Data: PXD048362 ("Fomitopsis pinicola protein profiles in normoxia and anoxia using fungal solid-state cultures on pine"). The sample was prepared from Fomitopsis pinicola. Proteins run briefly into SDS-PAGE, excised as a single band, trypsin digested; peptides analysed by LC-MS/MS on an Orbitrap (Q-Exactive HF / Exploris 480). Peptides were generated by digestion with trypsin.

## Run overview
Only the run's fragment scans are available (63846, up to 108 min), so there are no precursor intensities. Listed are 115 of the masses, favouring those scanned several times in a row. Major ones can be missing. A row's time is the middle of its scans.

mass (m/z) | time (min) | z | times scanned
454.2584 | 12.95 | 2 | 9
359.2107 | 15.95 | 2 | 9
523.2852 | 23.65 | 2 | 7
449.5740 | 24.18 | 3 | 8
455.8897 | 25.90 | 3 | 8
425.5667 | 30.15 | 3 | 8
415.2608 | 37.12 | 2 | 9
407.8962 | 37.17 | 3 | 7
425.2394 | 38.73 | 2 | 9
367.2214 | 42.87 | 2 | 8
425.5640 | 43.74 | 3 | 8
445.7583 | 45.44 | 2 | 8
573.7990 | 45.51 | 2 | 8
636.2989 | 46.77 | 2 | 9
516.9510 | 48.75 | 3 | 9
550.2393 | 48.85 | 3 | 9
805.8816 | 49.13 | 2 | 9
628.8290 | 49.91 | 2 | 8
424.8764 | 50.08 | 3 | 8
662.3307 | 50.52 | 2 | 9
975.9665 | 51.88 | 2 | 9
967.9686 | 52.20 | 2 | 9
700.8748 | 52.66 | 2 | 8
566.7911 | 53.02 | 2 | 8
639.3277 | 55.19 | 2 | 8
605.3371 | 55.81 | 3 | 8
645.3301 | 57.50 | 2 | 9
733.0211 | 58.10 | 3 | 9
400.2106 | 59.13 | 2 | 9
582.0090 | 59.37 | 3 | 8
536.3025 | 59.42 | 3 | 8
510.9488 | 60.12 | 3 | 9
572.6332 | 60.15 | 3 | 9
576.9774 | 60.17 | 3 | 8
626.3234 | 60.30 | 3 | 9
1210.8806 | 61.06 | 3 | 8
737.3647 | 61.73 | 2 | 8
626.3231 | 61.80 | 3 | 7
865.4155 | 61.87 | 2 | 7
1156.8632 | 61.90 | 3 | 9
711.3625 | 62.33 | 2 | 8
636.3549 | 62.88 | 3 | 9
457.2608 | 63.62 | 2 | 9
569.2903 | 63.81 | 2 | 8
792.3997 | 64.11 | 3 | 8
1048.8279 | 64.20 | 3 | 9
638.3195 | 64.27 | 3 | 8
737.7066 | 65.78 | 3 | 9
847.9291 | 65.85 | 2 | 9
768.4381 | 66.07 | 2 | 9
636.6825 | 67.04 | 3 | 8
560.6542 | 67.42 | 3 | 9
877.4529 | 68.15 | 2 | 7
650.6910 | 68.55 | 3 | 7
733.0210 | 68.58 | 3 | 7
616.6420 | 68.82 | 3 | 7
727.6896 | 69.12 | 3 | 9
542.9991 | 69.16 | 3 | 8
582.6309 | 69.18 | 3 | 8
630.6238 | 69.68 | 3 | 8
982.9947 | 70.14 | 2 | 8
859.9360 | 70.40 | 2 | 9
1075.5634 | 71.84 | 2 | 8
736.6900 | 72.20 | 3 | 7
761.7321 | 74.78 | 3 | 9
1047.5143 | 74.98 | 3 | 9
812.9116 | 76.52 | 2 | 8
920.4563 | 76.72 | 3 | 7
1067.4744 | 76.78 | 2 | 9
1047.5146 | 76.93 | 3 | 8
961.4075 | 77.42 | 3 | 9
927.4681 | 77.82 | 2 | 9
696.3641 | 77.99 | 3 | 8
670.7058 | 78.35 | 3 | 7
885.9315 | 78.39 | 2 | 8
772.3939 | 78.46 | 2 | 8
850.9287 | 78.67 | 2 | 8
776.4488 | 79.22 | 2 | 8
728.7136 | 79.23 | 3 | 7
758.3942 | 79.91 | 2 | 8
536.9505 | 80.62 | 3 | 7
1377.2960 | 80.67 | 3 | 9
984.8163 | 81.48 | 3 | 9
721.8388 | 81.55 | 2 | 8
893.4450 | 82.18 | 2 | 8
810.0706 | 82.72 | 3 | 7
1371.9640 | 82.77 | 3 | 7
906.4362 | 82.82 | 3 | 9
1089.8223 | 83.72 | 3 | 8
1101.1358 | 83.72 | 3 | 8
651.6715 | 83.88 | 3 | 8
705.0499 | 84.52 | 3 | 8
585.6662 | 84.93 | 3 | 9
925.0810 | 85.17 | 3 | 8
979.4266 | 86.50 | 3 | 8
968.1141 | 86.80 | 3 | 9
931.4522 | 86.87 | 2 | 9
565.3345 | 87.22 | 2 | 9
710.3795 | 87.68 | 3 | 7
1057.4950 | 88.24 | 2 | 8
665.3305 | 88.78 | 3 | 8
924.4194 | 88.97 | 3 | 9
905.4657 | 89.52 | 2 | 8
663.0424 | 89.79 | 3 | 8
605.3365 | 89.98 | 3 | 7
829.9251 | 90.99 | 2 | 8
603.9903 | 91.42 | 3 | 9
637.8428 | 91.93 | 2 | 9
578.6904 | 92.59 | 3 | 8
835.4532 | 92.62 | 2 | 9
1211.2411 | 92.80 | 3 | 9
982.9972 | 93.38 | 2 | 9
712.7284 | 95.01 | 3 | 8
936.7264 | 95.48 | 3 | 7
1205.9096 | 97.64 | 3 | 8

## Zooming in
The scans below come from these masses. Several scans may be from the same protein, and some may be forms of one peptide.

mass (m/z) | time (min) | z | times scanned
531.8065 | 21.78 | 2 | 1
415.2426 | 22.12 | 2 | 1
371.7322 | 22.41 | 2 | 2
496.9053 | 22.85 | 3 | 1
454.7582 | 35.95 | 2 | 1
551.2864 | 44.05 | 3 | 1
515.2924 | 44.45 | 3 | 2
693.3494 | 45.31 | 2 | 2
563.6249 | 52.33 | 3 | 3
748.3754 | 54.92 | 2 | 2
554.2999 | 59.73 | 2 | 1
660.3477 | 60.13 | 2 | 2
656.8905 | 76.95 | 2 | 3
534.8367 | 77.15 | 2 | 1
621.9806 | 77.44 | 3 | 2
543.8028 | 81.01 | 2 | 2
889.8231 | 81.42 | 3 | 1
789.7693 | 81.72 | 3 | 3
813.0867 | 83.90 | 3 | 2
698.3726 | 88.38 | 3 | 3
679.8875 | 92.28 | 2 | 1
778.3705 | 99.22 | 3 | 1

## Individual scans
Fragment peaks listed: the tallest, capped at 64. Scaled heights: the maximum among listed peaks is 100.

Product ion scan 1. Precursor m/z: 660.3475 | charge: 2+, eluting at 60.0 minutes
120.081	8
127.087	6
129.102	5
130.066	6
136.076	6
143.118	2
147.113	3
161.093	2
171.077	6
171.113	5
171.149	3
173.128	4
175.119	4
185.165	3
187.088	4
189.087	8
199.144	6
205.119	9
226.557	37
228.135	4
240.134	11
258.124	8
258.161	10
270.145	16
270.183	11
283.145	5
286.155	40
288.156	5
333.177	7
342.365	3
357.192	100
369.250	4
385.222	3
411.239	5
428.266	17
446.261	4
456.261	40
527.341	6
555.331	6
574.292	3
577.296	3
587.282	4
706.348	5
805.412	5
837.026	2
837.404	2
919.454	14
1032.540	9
Sequence: STVLNVEMVGE(me)K (prob. 0.40); alternatively STVLNVE(me)MVGEK (prob. 0.10)
From: K Homology domain-containing protein (DAEQUDRAFT_707779, A0A165RPD2, Daedalea quercina), if the peptide is right
Fragment matches for the first candidate:
y1-H2O: 129.102
y1: 147.113
a2: 161.093
b2-H2O: 171.077
b2: 189.087
b3-H2O: 270.145
b3: 288.156
y4: 446.261
y5: 577.296
y6: 706.348
y7: 805.412
y8: 919.454
y9: 1032.540

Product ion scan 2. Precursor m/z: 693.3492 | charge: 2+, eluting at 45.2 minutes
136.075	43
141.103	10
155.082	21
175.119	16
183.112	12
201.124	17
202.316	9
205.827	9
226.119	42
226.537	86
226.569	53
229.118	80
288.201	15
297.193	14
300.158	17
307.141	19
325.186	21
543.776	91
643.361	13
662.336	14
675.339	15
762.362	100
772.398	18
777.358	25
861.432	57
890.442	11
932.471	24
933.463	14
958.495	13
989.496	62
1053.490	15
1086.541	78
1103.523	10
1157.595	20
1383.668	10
Sequence: IDAPGAVSEEELR (prob. 0.99)
From: Small COPII coat GTPase SAR1 (FOMPIDRAFT_159569, S8DIF5, Fomitopsis schrenkii)
Fragment matches:
internal PG: 155.082
y1: 175.119
a2: 201.124
internal APG: 226.119
b2: 229.118
y2: 288.201
b3: 300.158
internal PGAV: 325.186
y10++: 543.776
y5: 675.339
y6: 762.362
y7: 861.432
y8: 932.471
y9: 989.496
y10: 1086.541
y11: 1157.595

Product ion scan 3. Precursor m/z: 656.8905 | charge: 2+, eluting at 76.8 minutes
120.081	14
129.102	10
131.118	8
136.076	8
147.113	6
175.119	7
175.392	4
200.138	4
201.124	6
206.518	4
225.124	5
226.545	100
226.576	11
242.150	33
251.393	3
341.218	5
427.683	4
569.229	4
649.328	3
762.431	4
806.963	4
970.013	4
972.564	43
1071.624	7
Sequence: IQVPLFQQIAR (prob. 0.65); alternatively IQVPLFQQLAR (prob. 0.25)
From: Protein phosphatase 2A regulatory B subunit (FOMPIDRAFT_68442, S8FYH2, Fomitopsis schrenkii)
Fragment matches for the first candidate:
immonium F: 120.081
y1: 175.119
b2-NH3: 225.124
b2: 242.150
b3: 341.218
y6: 762.431
y8: 972.564
y9: 1071.624

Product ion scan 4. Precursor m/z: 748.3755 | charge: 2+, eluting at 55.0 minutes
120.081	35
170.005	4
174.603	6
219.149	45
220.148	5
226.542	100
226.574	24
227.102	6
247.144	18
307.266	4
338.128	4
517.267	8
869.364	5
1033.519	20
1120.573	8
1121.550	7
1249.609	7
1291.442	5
Sequence: FVESPEFNTNLAK (prob. 0.90)
From: Protein phosphatase 2A regulatory B subunit (FOMPIDRAFT_68442, S8FYH2, Fomitopsis schrenkii)
Fragment matches:
immonium F: 120.081
a2: 219.149
internal PE: 227.102
b2: 247.144
y9++: 517.267
y9: 1033.519
y10: 1120.573
y11: 1249.609

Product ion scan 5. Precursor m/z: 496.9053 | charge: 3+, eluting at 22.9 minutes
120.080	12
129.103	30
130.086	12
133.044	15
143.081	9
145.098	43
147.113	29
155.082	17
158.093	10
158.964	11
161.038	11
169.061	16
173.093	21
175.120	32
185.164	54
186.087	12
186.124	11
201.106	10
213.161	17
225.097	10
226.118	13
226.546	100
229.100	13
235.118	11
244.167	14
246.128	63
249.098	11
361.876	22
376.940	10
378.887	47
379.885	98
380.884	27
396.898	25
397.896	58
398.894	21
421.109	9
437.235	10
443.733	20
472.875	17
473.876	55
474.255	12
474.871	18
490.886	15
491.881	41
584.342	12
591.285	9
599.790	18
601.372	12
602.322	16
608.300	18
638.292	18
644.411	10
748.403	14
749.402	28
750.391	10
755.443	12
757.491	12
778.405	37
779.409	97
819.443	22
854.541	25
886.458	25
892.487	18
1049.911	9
Sequence: C(cam)INSQHFQVAER (prob. 0.90)
From: Protein phosphatase 2A regulatory B subunit (FOMPIDRAFT_68442, S8FYH2, Fomitopsis schrenkii)
Fragment matches:
immonium F: 120.080
a1: 133.044
y1-NH3: 158.093
y1: 175.120
a2: 246.128
y7++: 443.733
y10-NH3++: 599.790
y5: 602.322
y10++: 608.300
y6: 749.402
y7: 886.458

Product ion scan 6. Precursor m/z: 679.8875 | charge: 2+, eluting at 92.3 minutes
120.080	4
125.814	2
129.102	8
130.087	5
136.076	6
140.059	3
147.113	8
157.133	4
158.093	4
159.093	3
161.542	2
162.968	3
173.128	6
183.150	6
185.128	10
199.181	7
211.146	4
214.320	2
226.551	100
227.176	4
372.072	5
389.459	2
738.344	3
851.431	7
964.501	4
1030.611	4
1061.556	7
Sequence: ALLPLLDSFGNAK (prob. 0.99)
From: chitin synthase (FOMPIDRAFT_72097, S8ECB2, Fomitopsis schrenkii)
Fragment matches:
immonium F: 120.080
y1-H2O: 129.102
y1-NH3: 130.087
y1: 147.113
a2: 157.133
b2: 185.128
y7: 738.344
y8: 851.431
y9: 964.501
y10: 1061.556

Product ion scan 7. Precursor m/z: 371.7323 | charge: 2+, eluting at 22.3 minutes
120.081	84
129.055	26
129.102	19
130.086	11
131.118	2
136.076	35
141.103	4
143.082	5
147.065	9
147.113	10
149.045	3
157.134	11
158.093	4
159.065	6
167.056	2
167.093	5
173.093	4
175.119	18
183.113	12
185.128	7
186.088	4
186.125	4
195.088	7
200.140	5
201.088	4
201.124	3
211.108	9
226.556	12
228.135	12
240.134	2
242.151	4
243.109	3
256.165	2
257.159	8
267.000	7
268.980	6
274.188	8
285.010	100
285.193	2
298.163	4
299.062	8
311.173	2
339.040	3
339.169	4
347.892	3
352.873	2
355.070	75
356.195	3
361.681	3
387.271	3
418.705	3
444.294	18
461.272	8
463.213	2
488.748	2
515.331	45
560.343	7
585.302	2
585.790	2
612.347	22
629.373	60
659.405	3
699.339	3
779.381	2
Sequence: VQAGLVR (prob. 0.95)
From: K Homology domain-containing protein (DAEQUDRAFT_707779, A0A165RPD2, Daedalea quercina)
Fragment matches:
y1-NH3: 158.093
y1: 175.119
a2: 200.140
b2-NH3: 211.108
b2: 228.135
y2-NH3: 257.159
y2: 274.188
b4-NH3: 339.169
b4: 356.195
y3: 387.271
y4: 444.294
y5: 515.331
Probable co-eluting peptide: AALAEVVGKEK/3 at m/z 372.22, with b2 143.082, y1 147.113, b3 256.165, y4 461.272, y5 560.343, y6 659.405

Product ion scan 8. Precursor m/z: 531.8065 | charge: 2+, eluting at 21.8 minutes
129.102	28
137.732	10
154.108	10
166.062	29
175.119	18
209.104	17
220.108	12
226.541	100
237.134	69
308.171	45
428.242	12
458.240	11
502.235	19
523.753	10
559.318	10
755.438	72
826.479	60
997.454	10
Sequence: VHAPVPSSIR (prob. 0.90)
From: Cytochrome P450 (FOMPIDRAFT_1045390, S8EJM6, Fomitopsis schrenkii)
Fragment matches:
y1: 175.119
internal HA: 209.104
b2: 237.134
b3: 308.171
y5: 559.318
y7: 755.438
y8: 826.479

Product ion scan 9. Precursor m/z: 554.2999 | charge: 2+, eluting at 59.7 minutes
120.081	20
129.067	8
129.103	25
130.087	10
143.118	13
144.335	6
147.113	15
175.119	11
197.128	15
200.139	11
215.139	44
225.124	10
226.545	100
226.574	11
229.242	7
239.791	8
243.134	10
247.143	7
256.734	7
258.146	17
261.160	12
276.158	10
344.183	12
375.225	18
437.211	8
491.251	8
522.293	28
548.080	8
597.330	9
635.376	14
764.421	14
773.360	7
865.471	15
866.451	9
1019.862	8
Sequence: ELTEIFVEK (prob. 0.99)
From: Cytochrome P450 (FOMPIDRAFT_1045390, S8EJM6, Fomitopsis schrenkii)
Fragment matches:
immonium F: 120.081
y1-H2O: 129.103
y1-NH3: 130.087
y1: 147.113
a2: 215.139
b2-H2O: 225.124
b2: 243.134
internal FV: 247.143
y2-H2O: 258.146
internal IF: 261.160
y2: 276.158
b3: 344.183
y3: 375.225
internal TEIF: 491.251
y4: 522.293
y5: 635.376
y6: 764.421
y7: 865.471

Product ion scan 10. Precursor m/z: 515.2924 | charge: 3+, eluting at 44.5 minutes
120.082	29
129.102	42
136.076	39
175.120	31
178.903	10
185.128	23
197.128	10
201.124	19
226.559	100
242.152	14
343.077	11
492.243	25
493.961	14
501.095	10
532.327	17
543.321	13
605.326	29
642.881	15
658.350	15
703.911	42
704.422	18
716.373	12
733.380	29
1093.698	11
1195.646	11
Sequence: unidentified

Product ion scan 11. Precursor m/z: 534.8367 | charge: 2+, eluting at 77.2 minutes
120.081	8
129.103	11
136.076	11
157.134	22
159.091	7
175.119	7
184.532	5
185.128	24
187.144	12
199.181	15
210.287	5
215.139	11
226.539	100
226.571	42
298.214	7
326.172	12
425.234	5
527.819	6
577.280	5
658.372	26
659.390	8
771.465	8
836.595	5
Sequence: ALLLPDLVSK (prob. 0.90)
From: chitin synthase (FOMPIDRAFT_72097, S8ECB2, Fomitopsis schrenkii)
Fragment matches:
y1-H2O: 129.103
a2: 157.134
b2: 185.128
b3: 298.214
internal LPD: 326.172
y6: 658.372
y7: 771.465

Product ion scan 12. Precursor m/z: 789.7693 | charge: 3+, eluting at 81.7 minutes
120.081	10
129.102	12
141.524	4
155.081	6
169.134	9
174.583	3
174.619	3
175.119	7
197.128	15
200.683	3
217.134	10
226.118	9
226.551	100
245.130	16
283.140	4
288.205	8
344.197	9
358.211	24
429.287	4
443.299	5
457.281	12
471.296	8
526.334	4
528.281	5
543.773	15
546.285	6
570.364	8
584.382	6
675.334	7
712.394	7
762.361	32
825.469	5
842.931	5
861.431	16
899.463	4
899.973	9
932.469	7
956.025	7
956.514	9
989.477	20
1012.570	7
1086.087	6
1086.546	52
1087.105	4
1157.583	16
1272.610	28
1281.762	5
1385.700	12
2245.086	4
Relative to scan 2, this peptide measures about 981.60 Da heavier. Recurring here: that scan's y5, y6, y7, y8, y9, y10, y10++ and y11. Moved by the same mass: scan 2's b3 to 1281.762 (b12 here).
Sequence: VPFLILGNKIDAPGAVSEEELR (prob. 0.99)
From: Small COPII coat GTPase SAR1 (FOMPIDRAFT_159569, S8DIF5, Fomitopsis schrenkii)
Fragment matches:
immonium F: 120.081
internal PG: 155.081
a2: 169.134
y1: 175.119
b2: 197.128
internal PF-CO: 217.134
internal APG: 226.118
internal PF: 245.130
y2: 288.205
b3: 344.197
internal PFL: 358.211
a4: 429.287
b4: 457.281
internal PFLI: 471.296
y4-H2O: 528.281
y10++: 543.773
y4: 546.285
b5: 570.364
internal PFLIL: 584.382
y5: 675.334
y6: 762.361
y16++: 842.931
y7: 861.431
y17++: 899.463
y8: 932.469
y18++: 956.025
y9: 989.477
y19++: 1012.570
y20++: 1086.087
y10: 1086.546
y11: 1157.583
y12: 1272.610
b12: 1281.762
y13: 1385.700

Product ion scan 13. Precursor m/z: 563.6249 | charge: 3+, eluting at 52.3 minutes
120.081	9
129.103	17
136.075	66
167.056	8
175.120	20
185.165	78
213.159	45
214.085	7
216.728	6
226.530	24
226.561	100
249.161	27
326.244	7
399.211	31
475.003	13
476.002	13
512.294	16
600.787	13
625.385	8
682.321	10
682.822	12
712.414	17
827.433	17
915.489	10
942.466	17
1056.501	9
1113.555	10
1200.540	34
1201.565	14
Sequence: IVLYSGNDDSLISHR (prob. 0.99)
From: Carboxypeptidase (FOMPIDRAFT_1047340, S8EDA6, Fomitopsis schrenkii)
Fragment matches:
immonium Y: 136.075
y1: 175.120
a2: 185.165
b2: 213.159
b3: 326.244
y3: 399.211
y4: 512.294
y11++: 600.787
y5: 625.385
y12++: 682.321
y12++ isotope: 682.822
y6: 712.414
y7: 827.433
y8: 942.466
y9: 1056.501
y11: 1200.540

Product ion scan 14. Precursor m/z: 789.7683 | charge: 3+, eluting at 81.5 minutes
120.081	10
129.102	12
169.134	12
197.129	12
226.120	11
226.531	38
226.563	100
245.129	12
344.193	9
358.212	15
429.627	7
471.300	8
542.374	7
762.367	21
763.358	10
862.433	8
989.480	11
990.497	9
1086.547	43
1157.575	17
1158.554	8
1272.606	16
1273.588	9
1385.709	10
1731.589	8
The same precursor as scan 12 and at about the same time. The peaks in common include scan 12's b2, b3, y6, y9, y10, y11, y12 and y13.
Sequence: VPFLILGNKIDAPGAVSEEELR (prob. 0.90)
From: Small COPII coat GTPase SAR1 (FOMPIDRAFT_159569, S8DIF5, Fomitopsis schrenkii)
Fragment matches:
immonium F: 120.081
a2: 169.134
b2: 197.129
internal APG: 226.120
b3: 344.193
internal PFL: 358.212
internal PFLI: 471.300
y6: 762.367
y9: 989.480
y10: 1086.547
y11: 1157.575
y12: 1272.606
y13: 1385.709

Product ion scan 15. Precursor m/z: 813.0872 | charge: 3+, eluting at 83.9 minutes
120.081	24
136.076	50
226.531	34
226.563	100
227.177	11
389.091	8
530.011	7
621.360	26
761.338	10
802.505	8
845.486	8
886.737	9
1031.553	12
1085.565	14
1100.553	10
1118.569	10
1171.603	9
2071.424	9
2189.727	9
Sequence: TRPLYLTGESYAGMYIPYITK (prob. 0.90)
From: Carboxypeptidase (FOMPIDRAFT_1047340, S8EDA6, Fomitopsis schrenkii)
Fragment matches:
immonium Y: 136.076
y5: 621.360
b7: 845.486
b9: 1031.553
y9: 1085.565
b10: 1118.569

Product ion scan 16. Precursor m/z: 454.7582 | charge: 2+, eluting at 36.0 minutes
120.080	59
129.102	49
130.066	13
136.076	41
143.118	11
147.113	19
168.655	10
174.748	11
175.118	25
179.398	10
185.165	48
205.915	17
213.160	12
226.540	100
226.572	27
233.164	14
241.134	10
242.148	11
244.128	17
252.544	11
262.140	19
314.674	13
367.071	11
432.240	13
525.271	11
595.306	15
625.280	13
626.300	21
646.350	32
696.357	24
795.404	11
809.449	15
Sequence: VLTYGLDK (prob. 0.99)
From: chitin synthase (FOMPIDRAFT_72097, S8ECB2, Fomitopsis schrenkii)
Fragment matches:
y1-H2O: 129.102
immonium Y: 136.076
y1: 147.113
a2: 185.165
b2: 213.160
y2-H2O: 244.128
y2: 262.140
y5: 595.306
y6: 696.357
y7: 809.449

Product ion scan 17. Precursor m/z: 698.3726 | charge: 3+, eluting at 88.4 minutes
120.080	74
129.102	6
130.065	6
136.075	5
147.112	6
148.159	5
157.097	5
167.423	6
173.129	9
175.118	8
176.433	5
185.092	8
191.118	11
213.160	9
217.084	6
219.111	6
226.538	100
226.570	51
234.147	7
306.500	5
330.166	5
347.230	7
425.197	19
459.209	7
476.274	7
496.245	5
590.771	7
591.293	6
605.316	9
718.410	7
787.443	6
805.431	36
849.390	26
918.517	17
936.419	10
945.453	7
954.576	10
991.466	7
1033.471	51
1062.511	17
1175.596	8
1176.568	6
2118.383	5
Sequence: FAESKAELDALLSIEELSK (prob. 0.99)
From: Small COPII coat GTPase SAR1 (FOMPIDRAFT_159569, S8DIF5, Fomitopsis schrenkii)
Fragment matches:
immonium F: 120.080
y1-H2O: 129.102
y1: 147.112
a2: 191.118
b2: 219.111
y2: 234.147
internal SIE: 330.166
y3: 347.230
internal SIEE: 459.209
y4: 476.274
b9++: 496.245
y5: 605.316
y6: 718.410
y7: 805.431
y8: 918.517
b9: 991.466
b10: 1062.511
b11: 1175.596

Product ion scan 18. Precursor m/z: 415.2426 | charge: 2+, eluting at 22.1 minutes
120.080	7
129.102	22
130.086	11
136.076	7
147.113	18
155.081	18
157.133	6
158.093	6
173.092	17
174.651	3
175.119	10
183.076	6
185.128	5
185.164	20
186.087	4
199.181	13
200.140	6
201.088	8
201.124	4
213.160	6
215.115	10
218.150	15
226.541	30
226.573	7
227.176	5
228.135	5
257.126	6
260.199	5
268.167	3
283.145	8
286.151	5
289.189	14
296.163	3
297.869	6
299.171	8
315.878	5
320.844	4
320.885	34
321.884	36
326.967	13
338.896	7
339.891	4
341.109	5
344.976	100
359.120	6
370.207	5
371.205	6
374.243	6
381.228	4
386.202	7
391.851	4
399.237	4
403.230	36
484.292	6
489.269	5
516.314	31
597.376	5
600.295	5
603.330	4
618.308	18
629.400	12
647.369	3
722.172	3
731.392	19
Sequence: EALINAAK (prob. 0.99)
From: T-complex protein 1 subunit alpha (DAEQUDRAFT_751074, A0A165Q6P1, Daedalea quercina)
Fragment matches:
y1-H2O: 129.102
y1-NH3: 130.086
y1: 147.113
a2: 173.092
b2-H2O: 183.076
y2-H2O: 200.140
b2: 201.088
y2-NH3: 201.124
y2: 218.150
internal NAA: 257.126
y3: 289.189
b3-H2O: 296.163
internal INA: 299.171
internal INAA: 370.207
y4-NH3: 386.202
y4: 403.230
y5: 516.314
y6: 629.400

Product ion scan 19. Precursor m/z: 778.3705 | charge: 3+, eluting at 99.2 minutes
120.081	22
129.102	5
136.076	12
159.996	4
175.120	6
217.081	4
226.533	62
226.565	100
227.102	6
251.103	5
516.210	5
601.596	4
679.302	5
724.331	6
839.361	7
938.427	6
Sequence: DYFPEVDGIVFLVDSADFER (prob. 0.60)
From: Small COPII coat GTPase SAR1 (FOMPIDRAFT_159569, S8DIF5, Fomitopsis schrenkii), if the peptide is right
Fragment matches:
immonium F: 120.081
immonium Y: 136.076
y1: 175.120
a2: 251.103
y6: 724.331
y7: 839.361
y8: 938.427

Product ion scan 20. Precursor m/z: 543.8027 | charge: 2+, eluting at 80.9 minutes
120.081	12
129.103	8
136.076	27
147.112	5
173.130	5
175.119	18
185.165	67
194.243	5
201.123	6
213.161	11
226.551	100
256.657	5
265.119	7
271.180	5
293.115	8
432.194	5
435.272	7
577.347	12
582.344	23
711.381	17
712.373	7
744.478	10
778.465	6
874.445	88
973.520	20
Sequence: IVYEFFLR (prob. 0.99)
From: Protein phosphatase 2A regulatory B subunit (FOMPIDRAFT_68442, S8FYH2, Fomitopsis schrenkii)
Fragment matches:
immonium F: 120.081
immonium Y: 136.076
y1: 175.119
a2: 185.165
b2: 213.161
internal YE-CO: 265.119
y2-NH3: 271.180
internal YE: 293.115
y3: 435.272
y4: 582.344
y5: 711.381
y6: 874.445
y7: 973.520

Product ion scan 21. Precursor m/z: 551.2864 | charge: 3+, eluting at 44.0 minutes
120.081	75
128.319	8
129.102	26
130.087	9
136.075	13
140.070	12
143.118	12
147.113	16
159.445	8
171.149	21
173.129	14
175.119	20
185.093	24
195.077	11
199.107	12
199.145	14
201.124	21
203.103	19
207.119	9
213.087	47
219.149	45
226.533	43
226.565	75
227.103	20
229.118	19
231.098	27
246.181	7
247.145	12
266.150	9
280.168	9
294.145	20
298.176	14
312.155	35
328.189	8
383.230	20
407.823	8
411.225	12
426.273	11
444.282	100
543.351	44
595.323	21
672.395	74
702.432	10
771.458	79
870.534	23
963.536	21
Sequence: FVESPEFNTNLAKR (prob. 0.90)
From: Protein phosphatase 2A regulatory B subunit (FOMPIDRAFT_68442, S8FYH2, Fomitopsis schrenkii)
Fragment matches:
immonium F: 120.081
y1: 175.119
a2: 219.149
b2: 247.145
y10++: 595.323
y6: 702.432
y8: 963.536
Probable co-eluting peptide: ETVVEVPTVK/2 at m/z 550.81, with y1 147.113, b2 231.098, y2 246.181, y4 444.282, y5 543.351, y6 672.395, y7 771.458, y8 870.534

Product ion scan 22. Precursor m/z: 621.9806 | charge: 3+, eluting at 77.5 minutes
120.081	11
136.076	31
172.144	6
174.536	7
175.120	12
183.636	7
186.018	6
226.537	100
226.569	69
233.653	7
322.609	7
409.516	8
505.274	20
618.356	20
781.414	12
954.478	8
Sequence: TQTLHEMLEYITTQR (prob. 0.90)
From: Protein phosphatase 2A regulatory B subunit (FOMPIDRAFT_68442, S8FYH2, Fomitopsis schrenkii)
Fragment matches:
immonium Y: 136.076
y1: 175.120
y4: 505.274
y5: 618.356
y6: 781.414
b8: 954.478

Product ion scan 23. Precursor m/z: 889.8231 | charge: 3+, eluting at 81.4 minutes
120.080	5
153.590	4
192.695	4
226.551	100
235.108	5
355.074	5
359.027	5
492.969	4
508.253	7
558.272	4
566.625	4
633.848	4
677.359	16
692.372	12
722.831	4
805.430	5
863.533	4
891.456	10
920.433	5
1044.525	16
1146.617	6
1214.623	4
Sequence: IAPNPQAPPPPTQIVLLDQPGFQTK (prob. 0.60)
From: chitin synthase (FOMPIDRAFT_72097, S8ECB2, Fomitopsis schrenkii), if the peptide is right
Fragment matches:
immonium F: 120.080
internal PNPQA: 508.253
y6: 677.359
b7: 692.372
y7: 805.430
y8: 920.433
y10: 1146.617

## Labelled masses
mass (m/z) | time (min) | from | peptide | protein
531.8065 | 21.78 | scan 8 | VHAPVPSSIR | Cytochrome P450 (S8EJM6)
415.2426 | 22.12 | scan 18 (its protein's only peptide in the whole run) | EALINAAK | T-complex protein 1 subunit alpha (A0A165Q6P1) (rests on one peptide)
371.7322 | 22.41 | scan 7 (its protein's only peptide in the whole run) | VQAGLVR | K Homology domain-containing protein (A0A165RPD2) (rests on one peptide)
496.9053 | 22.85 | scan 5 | C(cam)INSQHFQVAER | Protein phosphatase 2A regulatory B subunit (S8FYH2)
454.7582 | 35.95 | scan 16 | VLTYGLDK | chitin synthase (S8ECB2)
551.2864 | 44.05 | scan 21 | FVESPEFNTNLAKR | Protein phosphatase 2A regulatory B subunit (S8FYH2)
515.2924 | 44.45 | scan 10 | unlabelled | -
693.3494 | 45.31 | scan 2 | IDAPGAVSEEELR | Small COPII coat GTPase SAR1 (S8DIF5)
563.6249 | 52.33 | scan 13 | IVLYSGNDDSLISHR | Carboxypeptidase (S8EDA6)
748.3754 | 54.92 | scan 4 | FVESPEFNTNLAK | Protein phosphatase 2A regulatory B subunit (S8FYH2)
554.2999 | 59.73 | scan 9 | ELTEIFVEK | Cytochrome P450 (S8EJM6)
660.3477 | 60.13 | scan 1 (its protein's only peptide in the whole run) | STVLNVEMVGE(me)K (only a guess) | K Homology domain-containing protein (A0A165RPD2), if the peptide is right (rests on one peptide)
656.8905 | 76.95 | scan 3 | IQVPLFQQIAR (I or L uncertain) | Protein phosphatase 2A regulatory B subunit (S8FYH2)
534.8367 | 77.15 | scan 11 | ALLLPDLVSK | chitin synthase (S8ECB2)
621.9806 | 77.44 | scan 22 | TQTLHEMLEYITTQR | Protein phosphatase 2A regulatory B subunit (S8FYH2)
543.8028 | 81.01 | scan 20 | IVYEFFLR | Protein phosphatase 2A regulatory B subunit (S8FYH2)
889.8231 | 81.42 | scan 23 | IAPNPQAPPPPTQIVLLDQPGFQTK (uncertain) | chitin synthase (S8ECB2), if the peptide is right
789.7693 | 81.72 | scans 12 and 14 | VPFLILGNKIDAPGAVSEEELR | Small COPII coat GTPase SAR1 (S8DIF5)
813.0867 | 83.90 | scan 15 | TRPLYLTGESYAGMYIPYITK | Carboxypeptidase (S8EDA6)
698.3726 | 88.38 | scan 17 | FAESKAELDALLSIEELSK | Small COPII coat GTPase SAR1 (S8DIF5)
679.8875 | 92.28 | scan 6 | ALLPLLDSFGNAK | chitin synthase (S8ECB2)
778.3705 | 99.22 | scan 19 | DYFPEVDGIVFLVDSADFER (uncertain) | Small COPII coat GTPase SAR1 (S8DIF5), if the peptide is right

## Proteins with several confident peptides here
- Scans 2, 12, 14 and 17: 3 peptides of Small COPII coat GTPase SAR1 (FOMPIDRAFT_159569, S8DIF5, Fomitopsis schrenkii). These scans cover residues 103-143 of its 189 residues. Scan 19 may belong here too.
- Scans 3, 4, 5, 20, 21 and 22: 6 peptides of Protein phosphatase 2A regulatory B subunit (FOMPIDRAFT_68442, S8FYH2, Fomitopsis schrenkii). These scans cover residues 67-81, 133-154 and 320-342 of its 557 residues.
- Scans 6, 11 and 16: 3 peptides of chitin synthase (FOMPIDRAFT_72097, S8ECB2, Fomitopsis schrenkii). These scans cover residues 158-170, 199-206 and 703-712 of its 2001 residues. Scan 23 may belong here too.
- Scans 8 and 9: 2 peptides of Cytochrome P450 (FOMPIDRAFT_1045390, S8EJM6, Fomitopsis schrenkii). These scans cover residues 152-160 and 388-397 of its 546 residues.
- Scans 13 and 15: 2 peptides of Carboxypeptidase (FOMPIDRAFT_1047340, S8EDA6, Fomitopsis schrenkii). These scans cover residues 201-221 and 485-499 of its 664 residues.